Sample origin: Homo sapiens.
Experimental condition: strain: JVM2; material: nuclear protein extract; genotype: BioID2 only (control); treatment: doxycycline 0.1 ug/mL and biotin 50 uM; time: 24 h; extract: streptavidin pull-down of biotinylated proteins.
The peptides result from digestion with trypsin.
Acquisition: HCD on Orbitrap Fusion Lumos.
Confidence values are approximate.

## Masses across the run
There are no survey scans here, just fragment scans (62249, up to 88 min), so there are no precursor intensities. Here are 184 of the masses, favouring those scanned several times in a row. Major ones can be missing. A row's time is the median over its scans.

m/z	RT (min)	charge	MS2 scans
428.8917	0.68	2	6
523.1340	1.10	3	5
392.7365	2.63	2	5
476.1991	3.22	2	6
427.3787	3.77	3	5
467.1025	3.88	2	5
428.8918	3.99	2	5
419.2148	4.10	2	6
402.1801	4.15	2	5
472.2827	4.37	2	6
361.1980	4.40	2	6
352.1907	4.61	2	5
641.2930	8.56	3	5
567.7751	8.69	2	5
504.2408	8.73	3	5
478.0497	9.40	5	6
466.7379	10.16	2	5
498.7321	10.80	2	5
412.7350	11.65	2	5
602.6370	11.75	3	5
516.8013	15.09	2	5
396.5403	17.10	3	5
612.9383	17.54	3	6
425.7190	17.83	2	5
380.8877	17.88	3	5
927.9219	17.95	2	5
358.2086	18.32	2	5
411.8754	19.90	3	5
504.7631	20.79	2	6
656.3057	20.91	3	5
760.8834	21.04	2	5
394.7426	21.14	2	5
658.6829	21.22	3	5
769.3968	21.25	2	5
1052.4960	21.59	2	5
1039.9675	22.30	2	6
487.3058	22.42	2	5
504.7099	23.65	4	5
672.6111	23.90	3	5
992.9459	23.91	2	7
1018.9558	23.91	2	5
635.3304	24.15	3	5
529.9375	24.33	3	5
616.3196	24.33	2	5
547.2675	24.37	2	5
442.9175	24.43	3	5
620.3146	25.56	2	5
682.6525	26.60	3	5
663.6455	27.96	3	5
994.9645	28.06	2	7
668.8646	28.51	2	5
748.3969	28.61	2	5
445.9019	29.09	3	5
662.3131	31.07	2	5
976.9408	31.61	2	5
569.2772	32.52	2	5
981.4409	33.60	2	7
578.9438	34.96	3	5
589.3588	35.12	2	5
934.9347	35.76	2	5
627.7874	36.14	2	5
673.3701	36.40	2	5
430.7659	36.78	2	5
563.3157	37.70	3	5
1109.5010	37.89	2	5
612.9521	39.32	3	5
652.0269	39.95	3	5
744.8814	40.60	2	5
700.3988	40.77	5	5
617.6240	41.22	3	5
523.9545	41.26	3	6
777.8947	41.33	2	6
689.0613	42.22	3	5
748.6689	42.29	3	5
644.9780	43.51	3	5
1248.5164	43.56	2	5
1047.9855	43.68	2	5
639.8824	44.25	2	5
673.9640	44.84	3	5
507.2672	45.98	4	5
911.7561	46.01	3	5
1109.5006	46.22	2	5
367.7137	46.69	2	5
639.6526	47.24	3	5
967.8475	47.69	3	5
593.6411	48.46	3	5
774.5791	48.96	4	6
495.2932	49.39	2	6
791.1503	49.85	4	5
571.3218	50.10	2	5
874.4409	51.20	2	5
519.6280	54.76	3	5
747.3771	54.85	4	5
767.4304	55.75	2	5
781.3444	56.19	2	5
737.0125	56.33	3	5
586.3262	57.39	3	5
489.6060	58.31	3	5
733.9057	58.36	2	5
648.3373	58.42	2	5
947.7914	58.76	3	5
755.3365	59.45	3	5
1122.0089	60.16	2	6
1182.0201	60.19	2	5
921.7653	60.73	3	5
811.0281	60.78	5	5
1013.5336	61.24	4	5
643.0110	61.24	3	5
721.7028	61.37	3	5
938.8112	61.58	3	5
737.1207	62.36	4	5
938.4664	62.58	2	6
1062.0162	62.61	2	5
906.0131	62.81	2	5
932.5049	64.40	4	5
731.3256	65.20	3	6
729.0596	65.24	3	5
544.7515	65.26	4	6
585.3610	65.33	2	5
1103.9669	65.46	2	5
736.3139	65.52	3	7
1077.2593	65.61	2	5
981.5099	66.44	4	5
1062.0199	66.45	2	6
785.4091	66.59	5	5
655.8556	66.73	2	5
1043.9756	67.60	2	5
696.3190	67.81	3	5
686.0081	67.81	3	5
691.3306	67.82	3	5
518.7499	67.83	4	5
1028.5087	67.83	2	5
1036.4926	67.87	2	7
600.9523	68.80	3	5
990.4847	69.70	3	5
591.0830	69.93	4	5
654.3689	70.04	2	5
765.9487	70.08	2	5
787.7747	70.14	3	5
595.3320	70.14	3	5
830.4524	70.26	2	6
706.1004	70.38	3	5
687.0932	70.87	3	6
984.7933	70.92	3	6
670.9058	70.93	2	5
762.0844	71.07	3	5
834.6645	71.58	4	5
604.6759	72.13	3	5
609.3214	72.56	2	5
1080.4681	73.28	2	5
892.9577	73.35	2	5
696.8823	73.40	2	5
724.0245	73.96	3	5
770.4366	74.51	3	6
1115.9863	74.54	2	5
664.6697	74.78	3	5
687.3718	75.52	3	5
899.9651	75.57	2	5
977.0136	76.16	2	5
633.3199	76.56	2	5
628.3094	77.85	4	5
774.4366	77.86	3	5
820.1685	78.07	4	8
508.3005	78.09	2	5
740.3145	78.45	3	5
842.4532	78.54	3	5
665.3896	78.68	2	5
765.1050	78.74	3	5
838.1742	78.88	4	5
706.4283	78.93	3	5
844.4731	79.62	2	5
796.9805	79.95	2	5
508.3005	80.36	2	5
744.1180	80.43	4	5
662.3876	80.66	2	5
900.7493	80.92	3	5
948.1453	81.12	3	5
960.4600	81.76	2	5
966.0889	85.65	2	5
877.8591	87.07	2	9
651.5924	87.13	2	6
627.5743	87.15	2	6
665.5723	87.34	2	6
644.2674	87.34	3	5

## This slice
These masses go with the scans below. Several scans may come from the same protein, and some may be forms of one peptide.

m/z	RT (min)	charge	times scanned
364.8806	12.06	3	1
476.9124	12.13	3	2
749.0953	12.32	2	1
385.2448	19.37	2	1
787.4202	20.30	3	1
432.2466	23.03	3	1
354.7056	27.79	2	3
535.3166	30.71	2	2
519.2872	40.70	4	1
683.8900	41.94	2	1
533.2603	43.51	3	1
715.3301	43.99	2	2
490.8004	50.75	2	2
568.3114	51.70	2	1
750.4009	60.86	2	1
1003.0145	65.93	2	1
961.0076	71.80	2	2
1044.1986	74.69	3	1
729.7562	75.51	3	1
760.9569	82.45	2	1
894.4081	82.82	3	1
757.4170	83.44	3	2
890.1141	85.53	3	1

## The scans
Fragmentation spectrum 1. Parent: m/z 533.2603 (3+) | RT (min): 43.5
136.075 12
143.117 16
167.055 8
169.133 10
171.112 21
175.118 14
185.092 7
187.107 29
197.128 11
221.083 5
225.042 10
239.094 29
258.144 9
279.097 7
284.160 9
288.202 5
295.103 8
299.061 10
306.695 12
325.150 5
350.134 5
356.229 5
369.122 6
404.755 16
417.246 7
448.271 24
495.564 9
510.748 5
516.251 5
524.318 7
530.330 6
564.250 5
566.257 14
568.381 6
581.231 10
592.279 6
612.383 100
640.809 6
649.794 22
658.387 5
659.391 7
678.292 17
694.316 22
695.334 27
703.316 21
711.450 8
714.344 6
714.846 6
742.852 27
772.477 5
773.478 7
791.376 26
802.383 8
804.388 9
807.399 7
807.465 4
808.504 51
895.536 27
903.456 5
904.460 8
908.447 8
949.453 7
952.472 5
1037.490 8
Peptide call: LK(cm)DYAFVHFEDR (0.75)
Peak assignments:
immonium Y: 136.075
y1: 175.118
y11(3+): 495.564
y8(2+): 510.748
y4: 566.257
y9(2+): 592.279
y10(2+): 649.794
y5: 703.316
y6: 802.383
y7: 949.453

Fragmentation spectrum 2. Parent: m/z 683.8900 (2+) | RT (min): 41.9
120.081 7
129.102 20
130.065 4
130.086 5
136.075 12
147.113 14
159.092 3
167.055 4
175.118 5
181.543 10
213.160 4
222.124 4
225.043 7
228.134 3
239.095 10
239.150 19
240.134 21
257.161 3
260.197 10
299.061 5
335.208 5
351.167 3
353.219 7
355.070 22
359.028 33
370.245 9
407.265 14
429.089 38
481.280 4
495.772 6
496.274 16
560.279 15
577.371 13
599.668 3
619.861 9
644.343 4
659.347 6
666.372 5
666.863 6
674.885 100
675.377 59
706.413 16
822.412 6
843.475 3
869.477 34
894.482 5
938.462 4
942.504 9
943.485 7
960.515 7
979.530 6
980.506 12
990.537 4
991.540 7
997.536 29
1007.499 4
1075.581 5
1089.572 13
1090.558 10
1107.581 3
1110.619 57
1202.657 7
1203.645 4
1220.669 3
Peptide call: QKLQYEGIFIK (0.99)
Peak assignments:
immonium F: 120.081
y1-18: 129.102
y1-17: 130.086
immonium Y: 136.075
y1: 147.113
b2-18: 239.150
b2-17: 240.134
b2: 257.161
y2: 260.197
b3-17: 353.219
b3: 370.245
y3: 407.265
b4-17: 481.280
y5: 577.371
y10(2+): 619.861
b5-17: 644.343
parent-18(2+): 674.885
parent-17(2+): 675.377
y6: 706.413
y7: 869.477
b8-18: 942.504
b8-17: 943.485
b8: 960.515
y8-18: 979.530
y8-17: 980.506
y8: 997.536
b9-18: 1089.572
b9-17: 1090.558
b9: 1107.581
y9: 1110.619
b10-18: 1202.657
b10-17: 1203.645
b10: 1220.669

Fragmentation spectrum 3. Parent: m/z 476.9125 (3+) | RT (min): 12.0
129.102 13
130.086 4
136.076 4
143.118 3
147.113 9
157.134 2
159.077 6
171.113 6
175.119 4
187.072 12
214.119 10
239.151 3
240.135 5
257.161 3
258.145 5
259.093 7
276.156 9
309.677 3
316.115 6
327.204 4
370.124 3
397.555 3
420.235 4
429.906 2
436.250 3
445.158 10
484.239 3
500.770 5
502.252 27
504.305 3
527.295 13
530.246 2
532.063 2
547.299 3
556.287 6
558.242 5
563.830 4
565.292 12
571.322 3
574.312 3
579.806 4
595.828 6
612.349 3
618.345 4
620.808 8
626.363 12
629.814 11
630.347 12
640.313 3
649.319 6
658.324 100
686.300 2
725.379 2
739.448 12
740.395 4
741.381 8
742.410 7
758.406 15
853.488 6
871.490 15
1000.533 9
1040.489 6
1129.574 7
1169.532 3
Peptide call: IGEEEIQKPEEK (0.99)
Peak assignments:
y1-18: 129.102
y1-17: 130.086
a2: 143.118
y1: 147.113
internal GE-28: 159.077
b2: 171.113
internal GE: 187.072
internal QK: 257.161
y2-18: 258.145
internal EE: 259.093
y2: 276.156
internal GEE: 316.115
y7(2+): 436.250
internal GEEE: 445.158
y4-18: 484.239
y8(2+): 500.770
y4: 502.252
a5: 530.246
y9-18(2+): 556.287
b5: 558.242
y9(2+): 565.292
y10-18(2+): 620.808
y10(2+): 629.814
y5: 630.347
y11-18(2+): 649.319
y11(2+): 658.324
y6-18: 740.395
y6-17: 741.381
y6: 758.406
y7-18: 853.488
y7: 871.490
y8: 1000.533
y9: 1129.574

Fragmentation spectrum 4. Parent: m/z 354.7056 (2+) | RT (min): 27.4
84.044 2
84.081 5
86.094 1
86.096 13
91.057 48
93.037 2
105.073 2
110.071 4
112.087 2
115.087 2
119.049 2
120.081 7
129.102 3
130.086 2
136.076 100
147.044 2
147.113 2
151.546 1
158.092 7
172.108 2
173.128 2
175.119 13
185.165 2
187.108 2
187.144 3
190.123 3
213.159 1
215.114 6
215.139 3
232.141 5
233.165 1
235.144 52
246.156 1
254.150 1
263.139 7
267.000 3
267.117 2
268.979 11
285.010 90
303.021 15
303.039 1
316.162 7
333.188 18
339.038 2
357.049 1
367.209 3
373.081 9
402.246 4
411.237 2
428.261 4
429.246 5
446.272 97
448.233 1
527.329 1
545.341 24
Peptide call: none found

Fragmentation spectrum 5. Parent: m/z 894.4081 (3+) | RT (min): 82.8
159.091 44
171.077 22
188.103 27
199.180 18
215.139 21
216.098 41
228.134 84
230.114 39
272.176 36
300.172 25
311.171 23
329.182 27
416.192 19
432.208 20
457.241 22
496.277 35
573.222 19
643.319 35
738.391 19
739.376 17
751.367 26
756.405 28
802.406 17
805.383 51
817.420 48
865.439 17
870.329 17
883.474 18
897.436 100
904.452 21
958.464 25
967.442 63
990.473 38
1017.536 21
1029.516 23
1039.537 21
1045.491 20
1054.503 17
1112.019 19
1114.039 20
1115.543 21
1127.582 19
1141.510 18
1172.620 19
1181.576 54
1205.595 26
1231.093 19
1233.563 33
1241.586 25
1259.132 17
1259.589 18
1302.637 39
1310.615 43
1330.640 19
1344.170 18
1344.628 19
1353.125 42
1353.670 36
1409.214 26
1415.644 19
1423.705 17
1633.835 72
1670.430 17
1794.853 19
Peptide call: NTGDADQWC(cam)PLLETLTDAEM(ox)EKK (0.99)
Peak assignments:
immonium W: 159.091
a2: 188.103
b2: 216.098
y6: 751.367
y14(2+): 817.420
y15-64(2+): 865.439
b8-18: 870.329
y15(2+): 897.436
y8: 967.442
y16(2+): 990.473
y17-18(2+): 1045.491
y17(2+): 1054.503
y18(2+): 1112.019
y10: 1181.576
y21(2+): 1233.563
y11: 1310.615
y12: 1423.705
y14: 1633.835

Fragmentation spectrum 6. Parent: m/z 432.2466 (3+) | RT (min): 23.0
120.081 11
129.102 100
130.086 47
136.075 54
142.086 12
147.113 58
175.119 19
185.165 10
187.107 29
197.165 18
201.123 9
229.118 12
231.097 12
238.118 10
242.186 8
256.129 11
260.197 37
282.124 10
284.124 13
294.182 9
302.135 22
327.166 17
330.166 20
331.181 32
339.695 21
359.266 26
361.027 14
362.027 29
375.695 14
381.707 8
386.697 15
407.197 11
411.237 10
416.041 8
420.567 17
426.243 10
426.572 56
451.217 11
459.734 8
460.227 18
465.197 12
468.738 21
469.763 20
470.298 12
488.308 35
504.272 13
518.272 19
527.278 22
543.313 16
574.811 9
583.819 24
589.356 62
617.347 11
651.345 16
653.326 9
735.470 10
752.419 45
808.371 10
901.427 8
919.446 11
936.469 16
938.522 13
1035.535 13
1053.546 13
Peptide call: KIDK(cm)YTEVLK (0.75)
Peak assignments:
y1-18: 129.102
y1-17: 130.086
immonium Y: 136.075
y1: 147.113
internal ID-28: 201.123
internal ID: 229.118
internal TE: 231.097
b2: 242.186
y2: 260.197
internal DK(cm): 302.135
internal TEV: 330.166
y3: 359.266
parent-18(3+): 426.243
parent-17(3+): 426.572
internal K(cm)YT: 451.217
b7-18(2+): 459.734
b7-17(2+): 460.227
internal DK(cm)Y: 465.197
b7(2+): 468.738
y7(2+): 469.763
y4-18: 470.298
y4: 488.308
b8(2+): 518.272
y8(2+): 527.278
b4: 543.313
b9(2+): 574.811
y9(2+): 583.819
y5: 589.356
y6: 752.419
b7-17: 919.446
b7: 936.469
y7: 938.522
b8: 1035.535
y8: 1053.546

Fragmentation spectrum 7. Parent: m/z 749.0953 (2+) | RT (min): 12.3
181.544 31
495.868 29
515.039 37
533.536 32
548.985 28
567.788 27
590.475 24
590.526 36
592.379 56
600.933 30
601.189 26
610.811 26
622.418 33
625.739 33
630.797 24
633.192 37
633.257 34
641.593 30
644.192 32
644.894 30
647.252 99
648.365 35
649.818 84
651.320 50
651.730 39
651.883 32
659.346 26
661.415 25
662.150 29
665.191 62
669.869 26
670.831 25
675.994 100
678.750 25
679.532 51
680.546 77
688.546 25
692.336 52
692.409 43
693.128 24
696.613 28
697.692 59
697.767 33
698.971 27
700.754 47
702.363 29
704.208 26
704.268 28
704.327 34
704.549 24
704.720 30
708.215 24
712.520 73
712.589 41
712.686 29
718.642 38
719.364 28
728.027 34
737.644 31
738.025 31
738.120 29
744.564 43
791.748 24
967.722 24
Peptide call: unidentified

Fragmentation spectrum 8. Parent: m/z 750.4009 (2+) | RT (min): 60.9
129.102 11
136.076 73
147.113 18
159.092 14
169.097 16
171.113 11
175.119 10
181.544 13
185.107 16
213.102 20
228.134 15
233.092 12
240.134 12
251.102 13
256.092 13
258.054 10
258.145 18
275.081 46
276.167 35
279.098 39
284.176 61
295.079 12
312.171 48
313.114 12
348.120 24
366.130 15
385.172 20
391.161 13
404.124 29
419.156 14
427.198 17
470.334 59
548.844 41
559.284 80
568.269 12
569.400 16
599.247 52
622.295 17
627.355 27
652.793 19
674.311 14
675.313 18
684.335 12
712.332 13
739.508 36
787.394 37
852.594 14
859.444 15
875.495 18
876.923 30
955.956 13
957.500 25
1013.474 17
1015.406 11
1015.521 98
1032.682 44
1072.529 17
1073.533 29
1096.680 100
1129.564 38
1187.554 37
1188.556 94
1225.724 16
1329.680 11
Peptide call: NC(cam)EPM(ox)IGLVPILK (0.75)
Peak assignments:
y1-18: 129.102
y1: 147.113
b2-17: 258.054
b2: 275.081
b3: 404.124
y4: 470.334
y10(2+): 548.844
y5: 569.400
internal PM(ox)IGLV: 627.355
y7: 739.508
y8: 852.594
y10-64: 1032.682
y10: 1096.680
y11: 1225.724

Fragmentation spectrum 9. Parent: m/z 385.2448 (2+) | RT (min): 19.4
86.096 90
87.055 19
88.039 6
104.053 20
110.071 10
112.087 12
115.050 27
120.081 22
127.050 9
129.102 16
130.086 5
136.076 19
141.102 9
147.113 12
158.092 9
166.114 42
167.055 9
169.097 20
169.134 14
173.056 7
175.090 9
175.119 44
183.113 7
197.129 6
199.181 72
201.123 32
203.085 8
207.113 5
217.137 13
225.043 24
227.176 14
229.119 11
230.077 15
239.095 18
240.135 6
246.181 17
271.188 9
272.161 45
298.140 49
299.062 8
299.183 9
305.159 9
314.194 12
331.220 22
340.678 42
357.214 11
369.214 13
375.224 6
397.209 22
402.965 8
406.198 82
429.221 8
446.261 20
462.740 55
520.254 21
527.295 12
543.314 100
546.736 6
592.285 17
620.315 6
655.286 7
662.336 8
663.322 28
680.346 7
Peptide call: LLPAEVK (0.99)
Peak assignments:
immonium L/I: 86.096
y1-18: 129.102
y1-17: 130.086
y1: 147.113
a2: 199.181
b2: 227.176
y2: 246.181
y5(2+): 272.161
internal PAE: 298.140
y3-18: 357.214
y3: 375.224
internal PAEV: 397.209
y4: 446.261
y5: 543.314

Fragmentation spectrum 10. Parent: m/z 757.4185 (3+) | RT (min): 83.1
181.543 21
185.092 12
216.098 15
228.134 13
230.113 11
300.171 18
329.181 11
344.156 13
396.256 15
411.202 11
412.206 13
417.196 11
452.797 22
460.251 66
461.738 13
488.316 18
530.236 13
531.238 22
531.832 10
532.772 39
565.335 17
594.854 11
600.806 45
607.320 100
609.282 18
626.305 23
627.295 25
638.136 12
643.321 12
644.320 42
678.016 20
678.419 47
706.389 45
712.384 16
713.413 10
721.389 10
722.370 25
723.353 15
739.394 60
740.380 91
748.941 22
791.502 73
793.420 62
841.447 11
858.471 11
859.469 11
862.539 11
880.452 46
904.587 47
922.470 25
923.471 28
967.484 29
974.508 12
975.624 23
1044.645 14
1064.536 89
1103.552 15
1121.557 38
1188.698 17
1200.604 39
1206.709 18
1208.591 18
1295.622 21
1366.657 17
Peptide call: LPGSPLILIASSGPSSSVFPTSR (0.98)
Peak assignments:
internal SP: 185.092
y4: 460.251
y10(2+): 532.772
b6: 565.335
y5: 607.320
b7: 678.419
y6: 706.389
y15(2+): 740.380
b8: 791.502
y7: 793.420
y8: 880.452
b9: 904.587
y9: 967.484
b10: 975.624
b11-18: 1044.645
y10: 1064.536
y11-18: 1103.552
y11: 1121.557
b13-18: 1188.698
b13: 1206.709
y12: 1208.591
y13: 1295.622
y14: 1366.657

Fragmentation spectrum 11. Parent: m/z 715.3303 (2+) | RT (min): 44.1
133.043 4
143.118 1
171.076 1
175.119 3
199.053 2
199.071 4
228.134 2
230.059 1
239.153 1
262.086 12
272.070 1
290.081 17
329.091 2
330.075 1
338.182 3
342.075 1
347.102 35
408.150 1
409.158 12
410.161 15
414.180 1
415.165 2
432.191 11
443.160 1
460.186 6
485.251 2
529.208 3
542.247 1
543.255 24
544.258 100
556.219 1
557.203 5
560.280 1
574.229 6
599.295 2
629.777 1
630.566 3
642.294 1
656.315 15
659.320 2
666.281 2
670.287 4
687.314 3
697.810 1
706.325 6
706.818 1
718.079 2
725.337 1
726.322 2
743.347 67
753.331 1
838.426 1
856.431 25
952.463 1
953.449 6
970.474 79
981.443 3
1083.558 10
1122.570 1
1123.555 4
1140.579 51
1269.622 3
Peptide call: C(cam)EGINISGNFYR (0.99)
Peak assignments:
a1: 133.043
y1: 175.119
internal IN: 228.134
a2: 262.086
b2-18: 272.070
b2: 290.081
b3-18: 329.091
y2: 338.182
b3: 347.102
a4: 432.191
b4: 460.186
y3: 485.251
b5-18: 556.219
b5-17: 557.203
b5: 574.229
y4: 599.295
y5: 656.315
a6: 659.320
b6-17: 670.287
b6: 687.314
parent-18(2+): 706.325
parent-17(2+): 706.818
y6-18: 725.337
y6-17: 726.322
y6: 743.347
y7-18: 838.426
y7: 856.431
y8-18: 952.463
y8-17: 953.449
y8: 970.474
y9: 1083.558
y10-18: 1122.570
y10-17: 1123.555
y10: 1140.579
y11: 1269.622

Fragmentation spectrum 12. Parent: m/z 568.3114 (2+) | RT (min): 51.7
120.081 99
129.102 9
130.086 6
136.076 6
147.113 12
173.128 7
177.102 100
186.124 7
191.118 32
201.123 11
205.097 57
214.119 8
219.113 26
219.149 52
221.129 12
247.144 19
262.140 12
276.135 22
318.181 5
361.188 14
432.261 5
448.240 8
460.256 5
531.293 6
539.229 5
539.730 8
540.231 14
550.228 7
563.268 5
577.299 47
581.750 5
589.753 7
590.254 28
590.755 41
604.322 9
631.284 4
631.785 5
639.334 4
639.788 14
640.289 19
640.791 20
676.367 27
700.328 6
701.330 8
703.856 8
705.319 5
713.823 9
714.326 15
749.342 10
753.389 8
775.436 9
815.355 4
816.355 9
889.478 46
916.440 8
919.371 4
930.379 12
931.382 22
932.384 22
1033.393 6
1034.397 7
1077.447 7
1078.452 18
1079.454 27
Peptide call: not identified
Seems to contain ions of: GFAFVTFDDHDSVDK, charge 3, m/z 567.26; its peaks: y1 147.113, b2 205.097, y2 262.140, b3 276.135, y4 448.240, y5 563.268, y6 700.328, y7 815.355, y8 930.379, y9 1077.447

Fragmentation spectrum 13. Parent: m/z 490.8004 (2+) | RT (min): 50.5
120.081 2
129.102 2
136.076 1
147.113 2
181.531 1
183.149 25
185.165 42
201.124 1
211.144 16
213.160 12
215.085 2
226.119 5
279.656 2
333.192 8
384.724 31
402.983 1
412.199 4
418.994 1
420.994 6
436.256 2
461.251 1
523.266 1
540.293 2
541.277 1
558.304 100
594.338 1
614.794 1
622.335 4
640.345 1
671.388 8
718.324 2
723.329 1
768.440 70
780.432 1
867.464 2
Peptide call: VIPLPQWK (0.99)
Peak assignments:
y1-18: 129.102
y1: 147.113
internal IP-28: 183.149
a2: 185.165
internal IP: 211.144
b2: 213.160
internal PQ: 226.119
y4(2+): 279.656
y2: 333.192
y6(2+): 384.724
internal PQW: 412.199
internal PLPQ: 436.256
y3: 461.251
y4-18: 540.293
y4-17: 541.277
y4: 558.304
internal PLPQW: 622.335
y5: 671.388
y6: 768.440

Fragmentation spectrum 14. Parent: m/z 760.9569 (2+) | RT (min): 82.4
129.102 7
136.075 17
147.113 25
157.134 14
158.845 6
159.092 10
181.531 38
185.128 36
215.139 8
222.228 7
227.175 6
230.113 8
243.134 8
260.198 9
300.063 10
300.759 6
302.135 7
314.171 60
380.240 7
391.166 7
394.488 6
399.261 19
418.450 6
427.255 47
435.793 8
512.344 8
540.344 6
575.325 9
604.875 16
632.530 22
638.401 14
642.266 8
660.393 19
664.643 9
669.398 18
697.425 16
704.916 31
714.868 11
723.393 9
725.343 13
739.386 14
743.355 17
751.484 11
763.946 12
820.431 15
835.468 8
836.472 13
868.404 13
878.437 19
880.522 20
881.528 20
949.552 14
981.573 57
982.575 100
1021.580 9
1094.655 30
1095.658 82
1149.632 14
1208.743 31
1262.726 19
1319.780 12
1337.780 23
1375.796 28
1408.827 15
Peptide call: IAELLTELHQLIK (0.99)
Peak assignments:
y1-18: 129.102
y1: 147.113
a2: 157.134
b2: 185.128
y2: 260.198
b3: 314.171
a4: 399.261
b4: 427.255
a5: 512.344
b5: 540.344
y5: 638.401
y6: 751.484
y7: 880.522
y7 M+1: 881.528
y8: 981.573
y9: 1094.655

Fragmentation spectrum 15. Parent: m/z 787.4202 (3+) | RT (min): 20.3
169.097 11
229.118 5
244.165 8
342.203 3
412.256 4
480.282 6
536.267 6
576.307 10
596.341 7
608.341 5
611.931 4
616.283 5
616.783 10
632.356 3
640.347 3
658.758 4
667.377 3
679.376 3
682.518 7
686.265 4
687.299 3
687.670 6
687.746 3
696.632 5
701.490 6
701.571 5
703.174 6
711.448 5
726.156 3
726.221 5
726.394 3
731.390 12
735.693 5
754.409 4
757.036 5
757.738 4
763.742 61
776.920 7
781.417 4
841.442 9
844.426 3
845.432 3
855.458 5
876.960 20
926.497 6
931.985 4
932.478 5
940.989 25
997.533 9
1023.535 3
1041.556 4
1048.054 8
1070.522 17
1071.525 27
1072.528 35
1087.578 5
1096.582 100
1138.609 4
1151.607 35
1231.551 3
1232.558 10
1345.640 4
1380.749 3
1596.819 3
Peptide call: APPTLQAETATKPQATSAPSPAPK (0.99)
Peak assignments:
b2: 169.097
y2: 244.165
y4: 412.256
b5: 480.282
y12(2+): 576.307
y6: 596.341
b6: 608.341
y7: 667.377
b7: 679.376
y15(2+): 726.394
y22(3+): 731.390
y8: 754.409
y23(3+): 763.742
y16(2+): 776.920
parent-18(3+): 781.417
y17(2+): 841.442
y9: 855.458
y18(2+): 876.960
y10: 926.497
y19-18(2+): 931.985
y19-17(2+): 932.478
y19(2+): 940.989
y20(2+): 997.533
b21(2+): 1023.535
y21(2+): 1048.054
y22-18(2+): 1087.578
y22(2+): 1096.582
y12: 1151.607
y14: 1380.749

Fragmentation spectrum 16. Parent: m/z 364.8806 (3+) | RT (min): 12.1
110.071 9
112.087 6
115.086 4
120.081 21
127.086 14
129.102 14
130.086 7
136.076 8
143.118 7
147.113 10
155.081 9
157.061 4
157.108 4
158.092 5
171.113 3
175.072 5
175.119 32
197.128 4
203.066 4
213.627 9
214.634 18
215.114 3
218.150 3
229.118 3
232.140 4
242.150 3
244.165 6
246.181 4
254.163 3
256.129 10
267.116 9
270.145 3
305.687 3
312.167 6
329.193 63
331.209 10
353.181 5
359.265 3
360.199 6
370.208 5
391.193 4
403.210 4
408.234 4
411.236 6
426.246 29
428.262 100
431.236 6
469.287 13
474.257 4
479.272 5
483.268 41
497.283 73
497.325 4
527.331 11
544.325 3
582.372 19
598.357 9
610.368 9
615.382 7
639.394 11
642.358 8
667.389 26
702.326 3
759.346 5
Peptide call: RPVSGLGPPGR (0.99)
Peak assignments:
immonium R-17: 112.087
internal GP-28: 127.086
internal GL-28: 143.118
internal GP: 155.081
y1-18: 157.108
y1-17: 158.092
internal GL: 171.113
y1: 175.119
internal PV: 197.128
y4(2+): 213.627
y2-17: 215.114
y2: 232.140
b2: 254.163
b6(2+): 305.687
y3-17: 312.167
y3: 329.193
y4-18: 408.234
y9-18(2+): 411.236
y4: 426.246
a5: 469.287
b5-18: 479.272
y5: 483.268
b5: 497.283
a6: 582.372
b6: 610.368
a7: 639.394
b7: 667.389

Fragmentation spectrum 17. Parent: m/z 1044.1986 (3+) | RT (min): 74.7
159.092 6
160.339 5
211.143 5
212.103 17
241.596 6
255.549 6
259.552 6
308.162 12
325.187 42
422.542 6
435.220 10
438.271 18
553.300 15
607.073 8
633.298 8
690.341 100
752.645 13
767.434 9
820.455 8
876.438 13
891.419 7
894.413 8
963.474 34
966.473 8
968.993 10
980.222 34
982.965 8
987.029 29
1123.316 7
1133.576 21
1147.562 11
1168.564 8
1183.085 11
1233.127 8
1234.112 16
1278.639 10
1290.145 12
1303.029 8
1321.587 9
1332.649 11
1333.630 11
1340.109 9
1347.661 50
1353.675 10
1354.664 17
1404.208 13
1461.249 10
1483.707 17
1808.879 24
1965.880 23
Peptide call: NPLLDLTALEDKPLDEGYGISSVPSASNSK (0.90)
Peak assignments:
internal PL: 211.143
b2: 212.103
b3-17: 308.162
b3: 325.187
y4: 435.220
b4: 438.271
b5: 553.300
y7: 690.341
b7: 767.434
b8-18: 820.455
y9: 876.438
y10: 963.474
y12: 1133.576
y13-18: 1278.639
y14: 1353.675

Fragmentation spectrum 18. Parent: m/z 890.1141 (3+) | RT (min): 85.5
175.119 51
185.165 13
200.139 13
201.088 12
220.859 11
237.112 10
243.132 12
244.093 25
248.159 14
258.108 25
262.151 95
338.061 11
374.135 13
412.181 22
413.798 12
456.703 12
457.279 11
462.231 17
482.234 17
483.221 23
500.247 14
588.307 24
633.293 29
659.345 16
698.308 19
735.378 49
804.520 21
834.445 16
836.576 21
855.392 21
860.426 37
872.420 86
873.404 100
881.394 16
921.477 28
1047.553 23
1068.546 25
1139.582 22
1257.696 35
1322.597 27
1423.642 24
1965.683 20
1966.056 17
Peptide call: NLPQYVSNELLEEAFSVFGQVER (0.90)
Peak assignments:
y1: 175.119
a2: 200.139
y5: 588.307
y6: 735.378
y7: 834.445
y8: 921.477
y9: 1068.546
y10: 1139.582

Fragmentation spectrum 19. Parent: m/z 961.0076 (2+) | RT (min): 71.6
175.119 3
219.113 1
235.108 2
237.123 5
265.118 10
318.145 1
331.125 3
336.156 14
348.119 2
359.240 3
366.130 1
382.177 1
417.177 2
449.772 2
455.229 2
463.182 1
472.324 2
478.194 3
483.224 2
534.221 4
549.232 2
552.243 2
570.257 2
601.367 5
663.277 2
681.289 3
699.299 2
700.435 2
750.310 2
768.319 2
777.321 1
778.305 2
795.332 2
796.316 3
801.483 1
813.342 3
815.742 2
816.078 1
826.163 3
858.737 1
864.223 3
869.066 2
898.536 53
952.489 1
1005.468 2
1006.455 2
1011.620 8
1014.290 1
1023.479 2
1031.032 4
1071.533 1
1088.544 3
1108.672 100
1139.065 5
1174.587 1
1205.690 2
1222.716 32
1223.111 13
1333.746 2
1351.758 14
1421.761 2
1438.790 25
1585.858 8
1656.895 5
Peptide call: TYAFSENPLPTVEIAIR (0.99)
Peak assignments:
y1: 175.119
internal AF: 219.113
internal YA: 235.108
a2: 237.123
b2: 265.118
b3-18: 318.145
internal SEN: 331.125
b3: 336.156
y3: 359.240
internal YAF: 382.177
y8(2+): 449.772
a4: 455.229
y4: 472.324
internal FSEN: 478.194
b4: 483.224
b5-18: 552.243
b5: 570.257
y5: 601.367
b6-18: 681.289
b6: 699.299
y6: 700.435
b7-18: 795.332
b7-17: 796.316
y7: 801.483
b7: 813.342
y8: 898.536
parent-17(2+): 952.489
b9-18: 1005.468
b9-17: 1006.455
y9: 1011.620
b9: 1023.479
y10: 1108.672
y11-17: 1205.690
y11: 1222.716
y12-18: 1333.746
y12: 1351.758
y13-17: 1421.761
y13: 1438.790
y14: 1585.858
y15: 1656.895

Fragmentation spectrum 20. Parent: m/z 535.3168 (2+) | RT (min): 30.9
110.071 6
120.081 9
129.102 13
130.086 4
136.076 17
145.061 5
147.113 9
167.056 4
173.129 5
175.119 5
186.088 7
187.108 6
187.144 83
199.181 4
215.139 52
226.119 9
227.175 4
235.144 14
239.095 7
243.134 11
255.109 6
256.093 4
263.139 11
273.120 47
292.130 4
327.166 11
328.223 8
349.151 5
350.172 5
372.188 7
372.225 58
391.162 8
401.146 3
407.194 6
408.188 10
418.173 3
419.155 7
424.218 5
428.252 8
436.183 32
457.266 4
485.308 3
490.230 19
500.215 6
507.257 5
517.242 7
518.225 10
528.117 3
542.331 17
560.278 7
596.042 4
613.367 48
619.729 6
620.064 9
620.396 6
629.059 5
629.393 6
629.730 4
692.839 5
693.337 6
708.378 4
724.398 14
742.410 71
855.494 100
Peptide call: TLIEAGLPQK (0.99)
Peak assignments:
y1-18: 129.102
y1-17: 130.086
y1: 147.113
a2: 187.144
internal LI-28: 199.181
b2: 215.139
internal PQ: 226.119
internal LI: 227.175
internal IE: 243.134
b3: 328.223
y3: 372.225
y8(2+): 428.252
b4: 457.266
y4: 485.308
y5: 542.331
y6: 613.367
y7-18: 724.398
y7: 742.410
y8: 855.494

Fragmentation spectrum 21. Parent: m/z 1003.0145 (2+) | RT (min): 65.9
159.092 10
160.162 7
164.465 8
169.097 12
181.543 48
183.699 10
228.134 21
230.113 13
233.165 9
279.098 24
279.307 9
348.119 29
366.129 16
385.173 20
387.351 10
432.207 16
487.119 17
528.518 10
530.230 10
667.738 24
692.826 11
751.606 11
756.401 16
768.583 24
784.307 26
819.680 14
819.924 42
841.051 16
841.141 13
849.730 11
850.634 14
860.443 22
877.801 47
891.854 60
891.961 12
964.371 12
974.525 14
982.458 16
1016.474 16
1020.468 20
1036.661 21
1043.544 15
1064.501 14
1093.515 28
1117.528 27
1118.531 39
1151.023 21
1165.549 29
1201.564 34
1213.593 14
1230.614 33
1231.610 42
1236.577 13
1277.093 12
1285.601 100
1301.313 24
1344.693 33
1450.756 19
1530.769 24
Peptide call: no confident match

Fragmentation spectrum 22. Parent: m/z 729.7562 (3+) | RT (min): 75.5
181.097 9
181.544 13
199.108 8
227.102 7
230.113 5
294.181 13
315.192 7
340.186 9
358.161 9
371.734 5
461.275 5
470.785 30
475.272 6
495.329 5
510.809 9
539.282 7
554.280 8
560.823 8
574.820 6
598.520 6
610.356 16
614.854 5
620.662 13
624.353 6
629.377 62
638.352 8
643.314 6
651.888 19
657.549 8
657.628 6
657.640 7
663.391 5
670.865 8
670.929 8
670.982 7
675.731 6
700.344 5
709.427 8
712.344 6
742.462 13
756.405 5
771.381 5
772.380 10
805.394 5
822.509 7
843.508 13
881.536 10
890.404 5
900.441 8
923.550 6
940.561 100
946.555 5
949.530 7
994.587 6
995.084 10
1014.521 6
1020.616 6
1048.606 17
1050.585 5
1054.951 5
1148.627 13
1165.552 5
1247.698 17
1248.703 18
Peptide call: AGAPELVDKGPLVPTLPFPLR (0.90)
Peak assignments:
internal PT-18: 181.097
internal PT: 199.108
internal PE: 227.102
y5(2+): 315.192
internal PEL: 340.186
y6(2+): 371.734
y8(2+): 470.785
b6: 539.282
internal PELVD: 554.280
b12(2+): 574.820
a7: 610.356
b13(2+): 624.353
y5: 629.377
b7: 638.352
y18(3+): 663.391
y13-17(2+): 709.427
y6: 742.462
y7: 843.508
y16(2+): 881.536
y8: 940.561
y18(2+): 994.587
y18(2+) M+1: 995.084
b12: 1148.627
b13: 1247.698
b13 M+1: 1248.703

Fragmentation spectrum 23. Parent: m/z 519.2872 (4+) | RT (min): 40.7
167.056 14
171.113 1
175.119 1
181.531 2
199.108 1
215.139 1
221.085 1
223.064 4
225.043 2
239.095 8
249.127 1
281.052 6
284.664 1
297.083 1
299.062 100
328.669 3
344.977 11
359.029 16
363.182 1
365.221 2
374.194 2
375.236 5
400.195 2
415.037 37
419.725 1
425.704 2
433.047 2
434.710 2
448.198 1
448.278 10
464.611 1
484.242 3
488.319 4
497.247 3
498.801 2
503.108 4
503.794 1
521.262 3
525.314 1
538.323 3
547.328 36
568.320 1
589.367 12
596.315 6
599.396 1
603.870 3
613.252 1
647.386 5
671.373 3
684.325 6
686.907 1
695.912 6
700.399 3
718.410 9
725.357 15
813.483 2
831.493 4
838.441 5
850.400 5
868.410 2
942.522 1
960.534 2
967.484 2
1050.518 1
Peptide call: VHHFYPSLPTPLLRPSGR (0.99)
Peak assignments:
y1: 175.119
y10(3+): 365.221
b3: 374.194
b7-18(2+): 425.704
b7(2+): 434.710
internal HFY: 448.198
y8(2+): 448.278
y9(2+): 498.801
b4: 521.262
y10-18(2+): 538.323
y10(2+): 547.328
y11(2+): 603.870
y12(2+): 647.386
b5: 684.325
y13-18(2+): 686.907
y13(2+): 695.912
b7-18: 850.400
b7: 868.410

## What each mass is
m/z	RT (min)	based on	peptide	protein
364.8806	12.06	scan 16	RPVSGLGPPGR	SPTY2D1
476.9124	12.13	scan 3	IGEEEIQKPEEK	SF3A1
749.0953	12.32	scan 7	not assigned	-
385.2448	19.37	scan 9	LLPAEVK	WIZ
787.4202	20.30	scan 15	APPTLQAETATKPQATSAPSPAPK	POM121C (or a close relative)
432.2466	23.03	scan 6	KIDK(cm)YTEVLK (uncertain)	RPL13A, if the peptide is right
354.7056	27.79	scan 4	not assigned	-
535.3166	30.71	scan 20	TLIEAGLPQK	HNRNPR
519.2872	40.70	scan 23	VHHFYPSLPTPLLRPSGR	POM121C
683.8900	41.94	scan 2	QKLQYEGIFIK	SF3A1
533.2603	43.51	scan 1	LK(cm)DYAFVHFEDR (uncertain)	HNRNPR, if the peptide is right
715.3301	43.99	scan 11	C(cam)EGINISGNFYR	RPL13A
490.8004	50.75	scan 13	VIPLPQWK	SGF29
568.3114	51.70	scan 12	not assigned	-
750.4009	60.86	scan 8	NC(cam)EPM(ox)IGLVPILK (uncertain)	MRPS7, if the peptide is right
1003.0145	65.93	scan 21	not assigned	-
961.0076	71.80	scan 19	TYAFSENPLPTVEIAIR	SMARCB1
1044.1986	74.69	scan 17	NPLLDLTALEDKPLDEGYGISSVPSASNSK	GTF2H1
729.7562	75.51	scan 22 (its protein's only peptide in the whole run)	AGAPELVDKGPLVPTLPFPLR	CBX7 (rests on one peptide)
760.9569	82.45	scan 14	IAELLTELHQLIK	SGF29
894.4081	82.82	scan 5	NTGDADQWC(cam)PLLETLTDAEM(ox)EKK	SMARCB1
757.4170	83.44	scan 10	LPGSPLILIASSGPSSSVFPTSR	KANSL3
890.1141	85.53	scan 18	NLPQYVSNELLEEAFSVFGQVER	NONO

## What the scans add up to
- Scans 2 and 3: 2 peptides of Splicing factor 3A subunit 1 (SF3A1, Q15459). These scans cover residues 488-499 and 755-765 of its 793 residues.
- Scans 5 and 19: 2 peptides of SWI/SNF-related matrix-associated actin-dependent regulator of chromatin subfamily B member 1 (SMARCB1, Q12824). These scans cover residues 325-364 of its 385 residues.
- Scans 13 and 14: 2 peptides of SAGA-associated factor 29 (SGF29, Q96ES7). These scans cover residues 10-22 and 210-217 of its 293 residues.
- Scans 15 and 23: 2 peptides of Nuclear envelope pore membrane protein POM 121C (POM121C, A8CG34). These scans cover residues 171-188 and 655-678 of its 1229 residues. 1 of the peptides could also come from a close relative.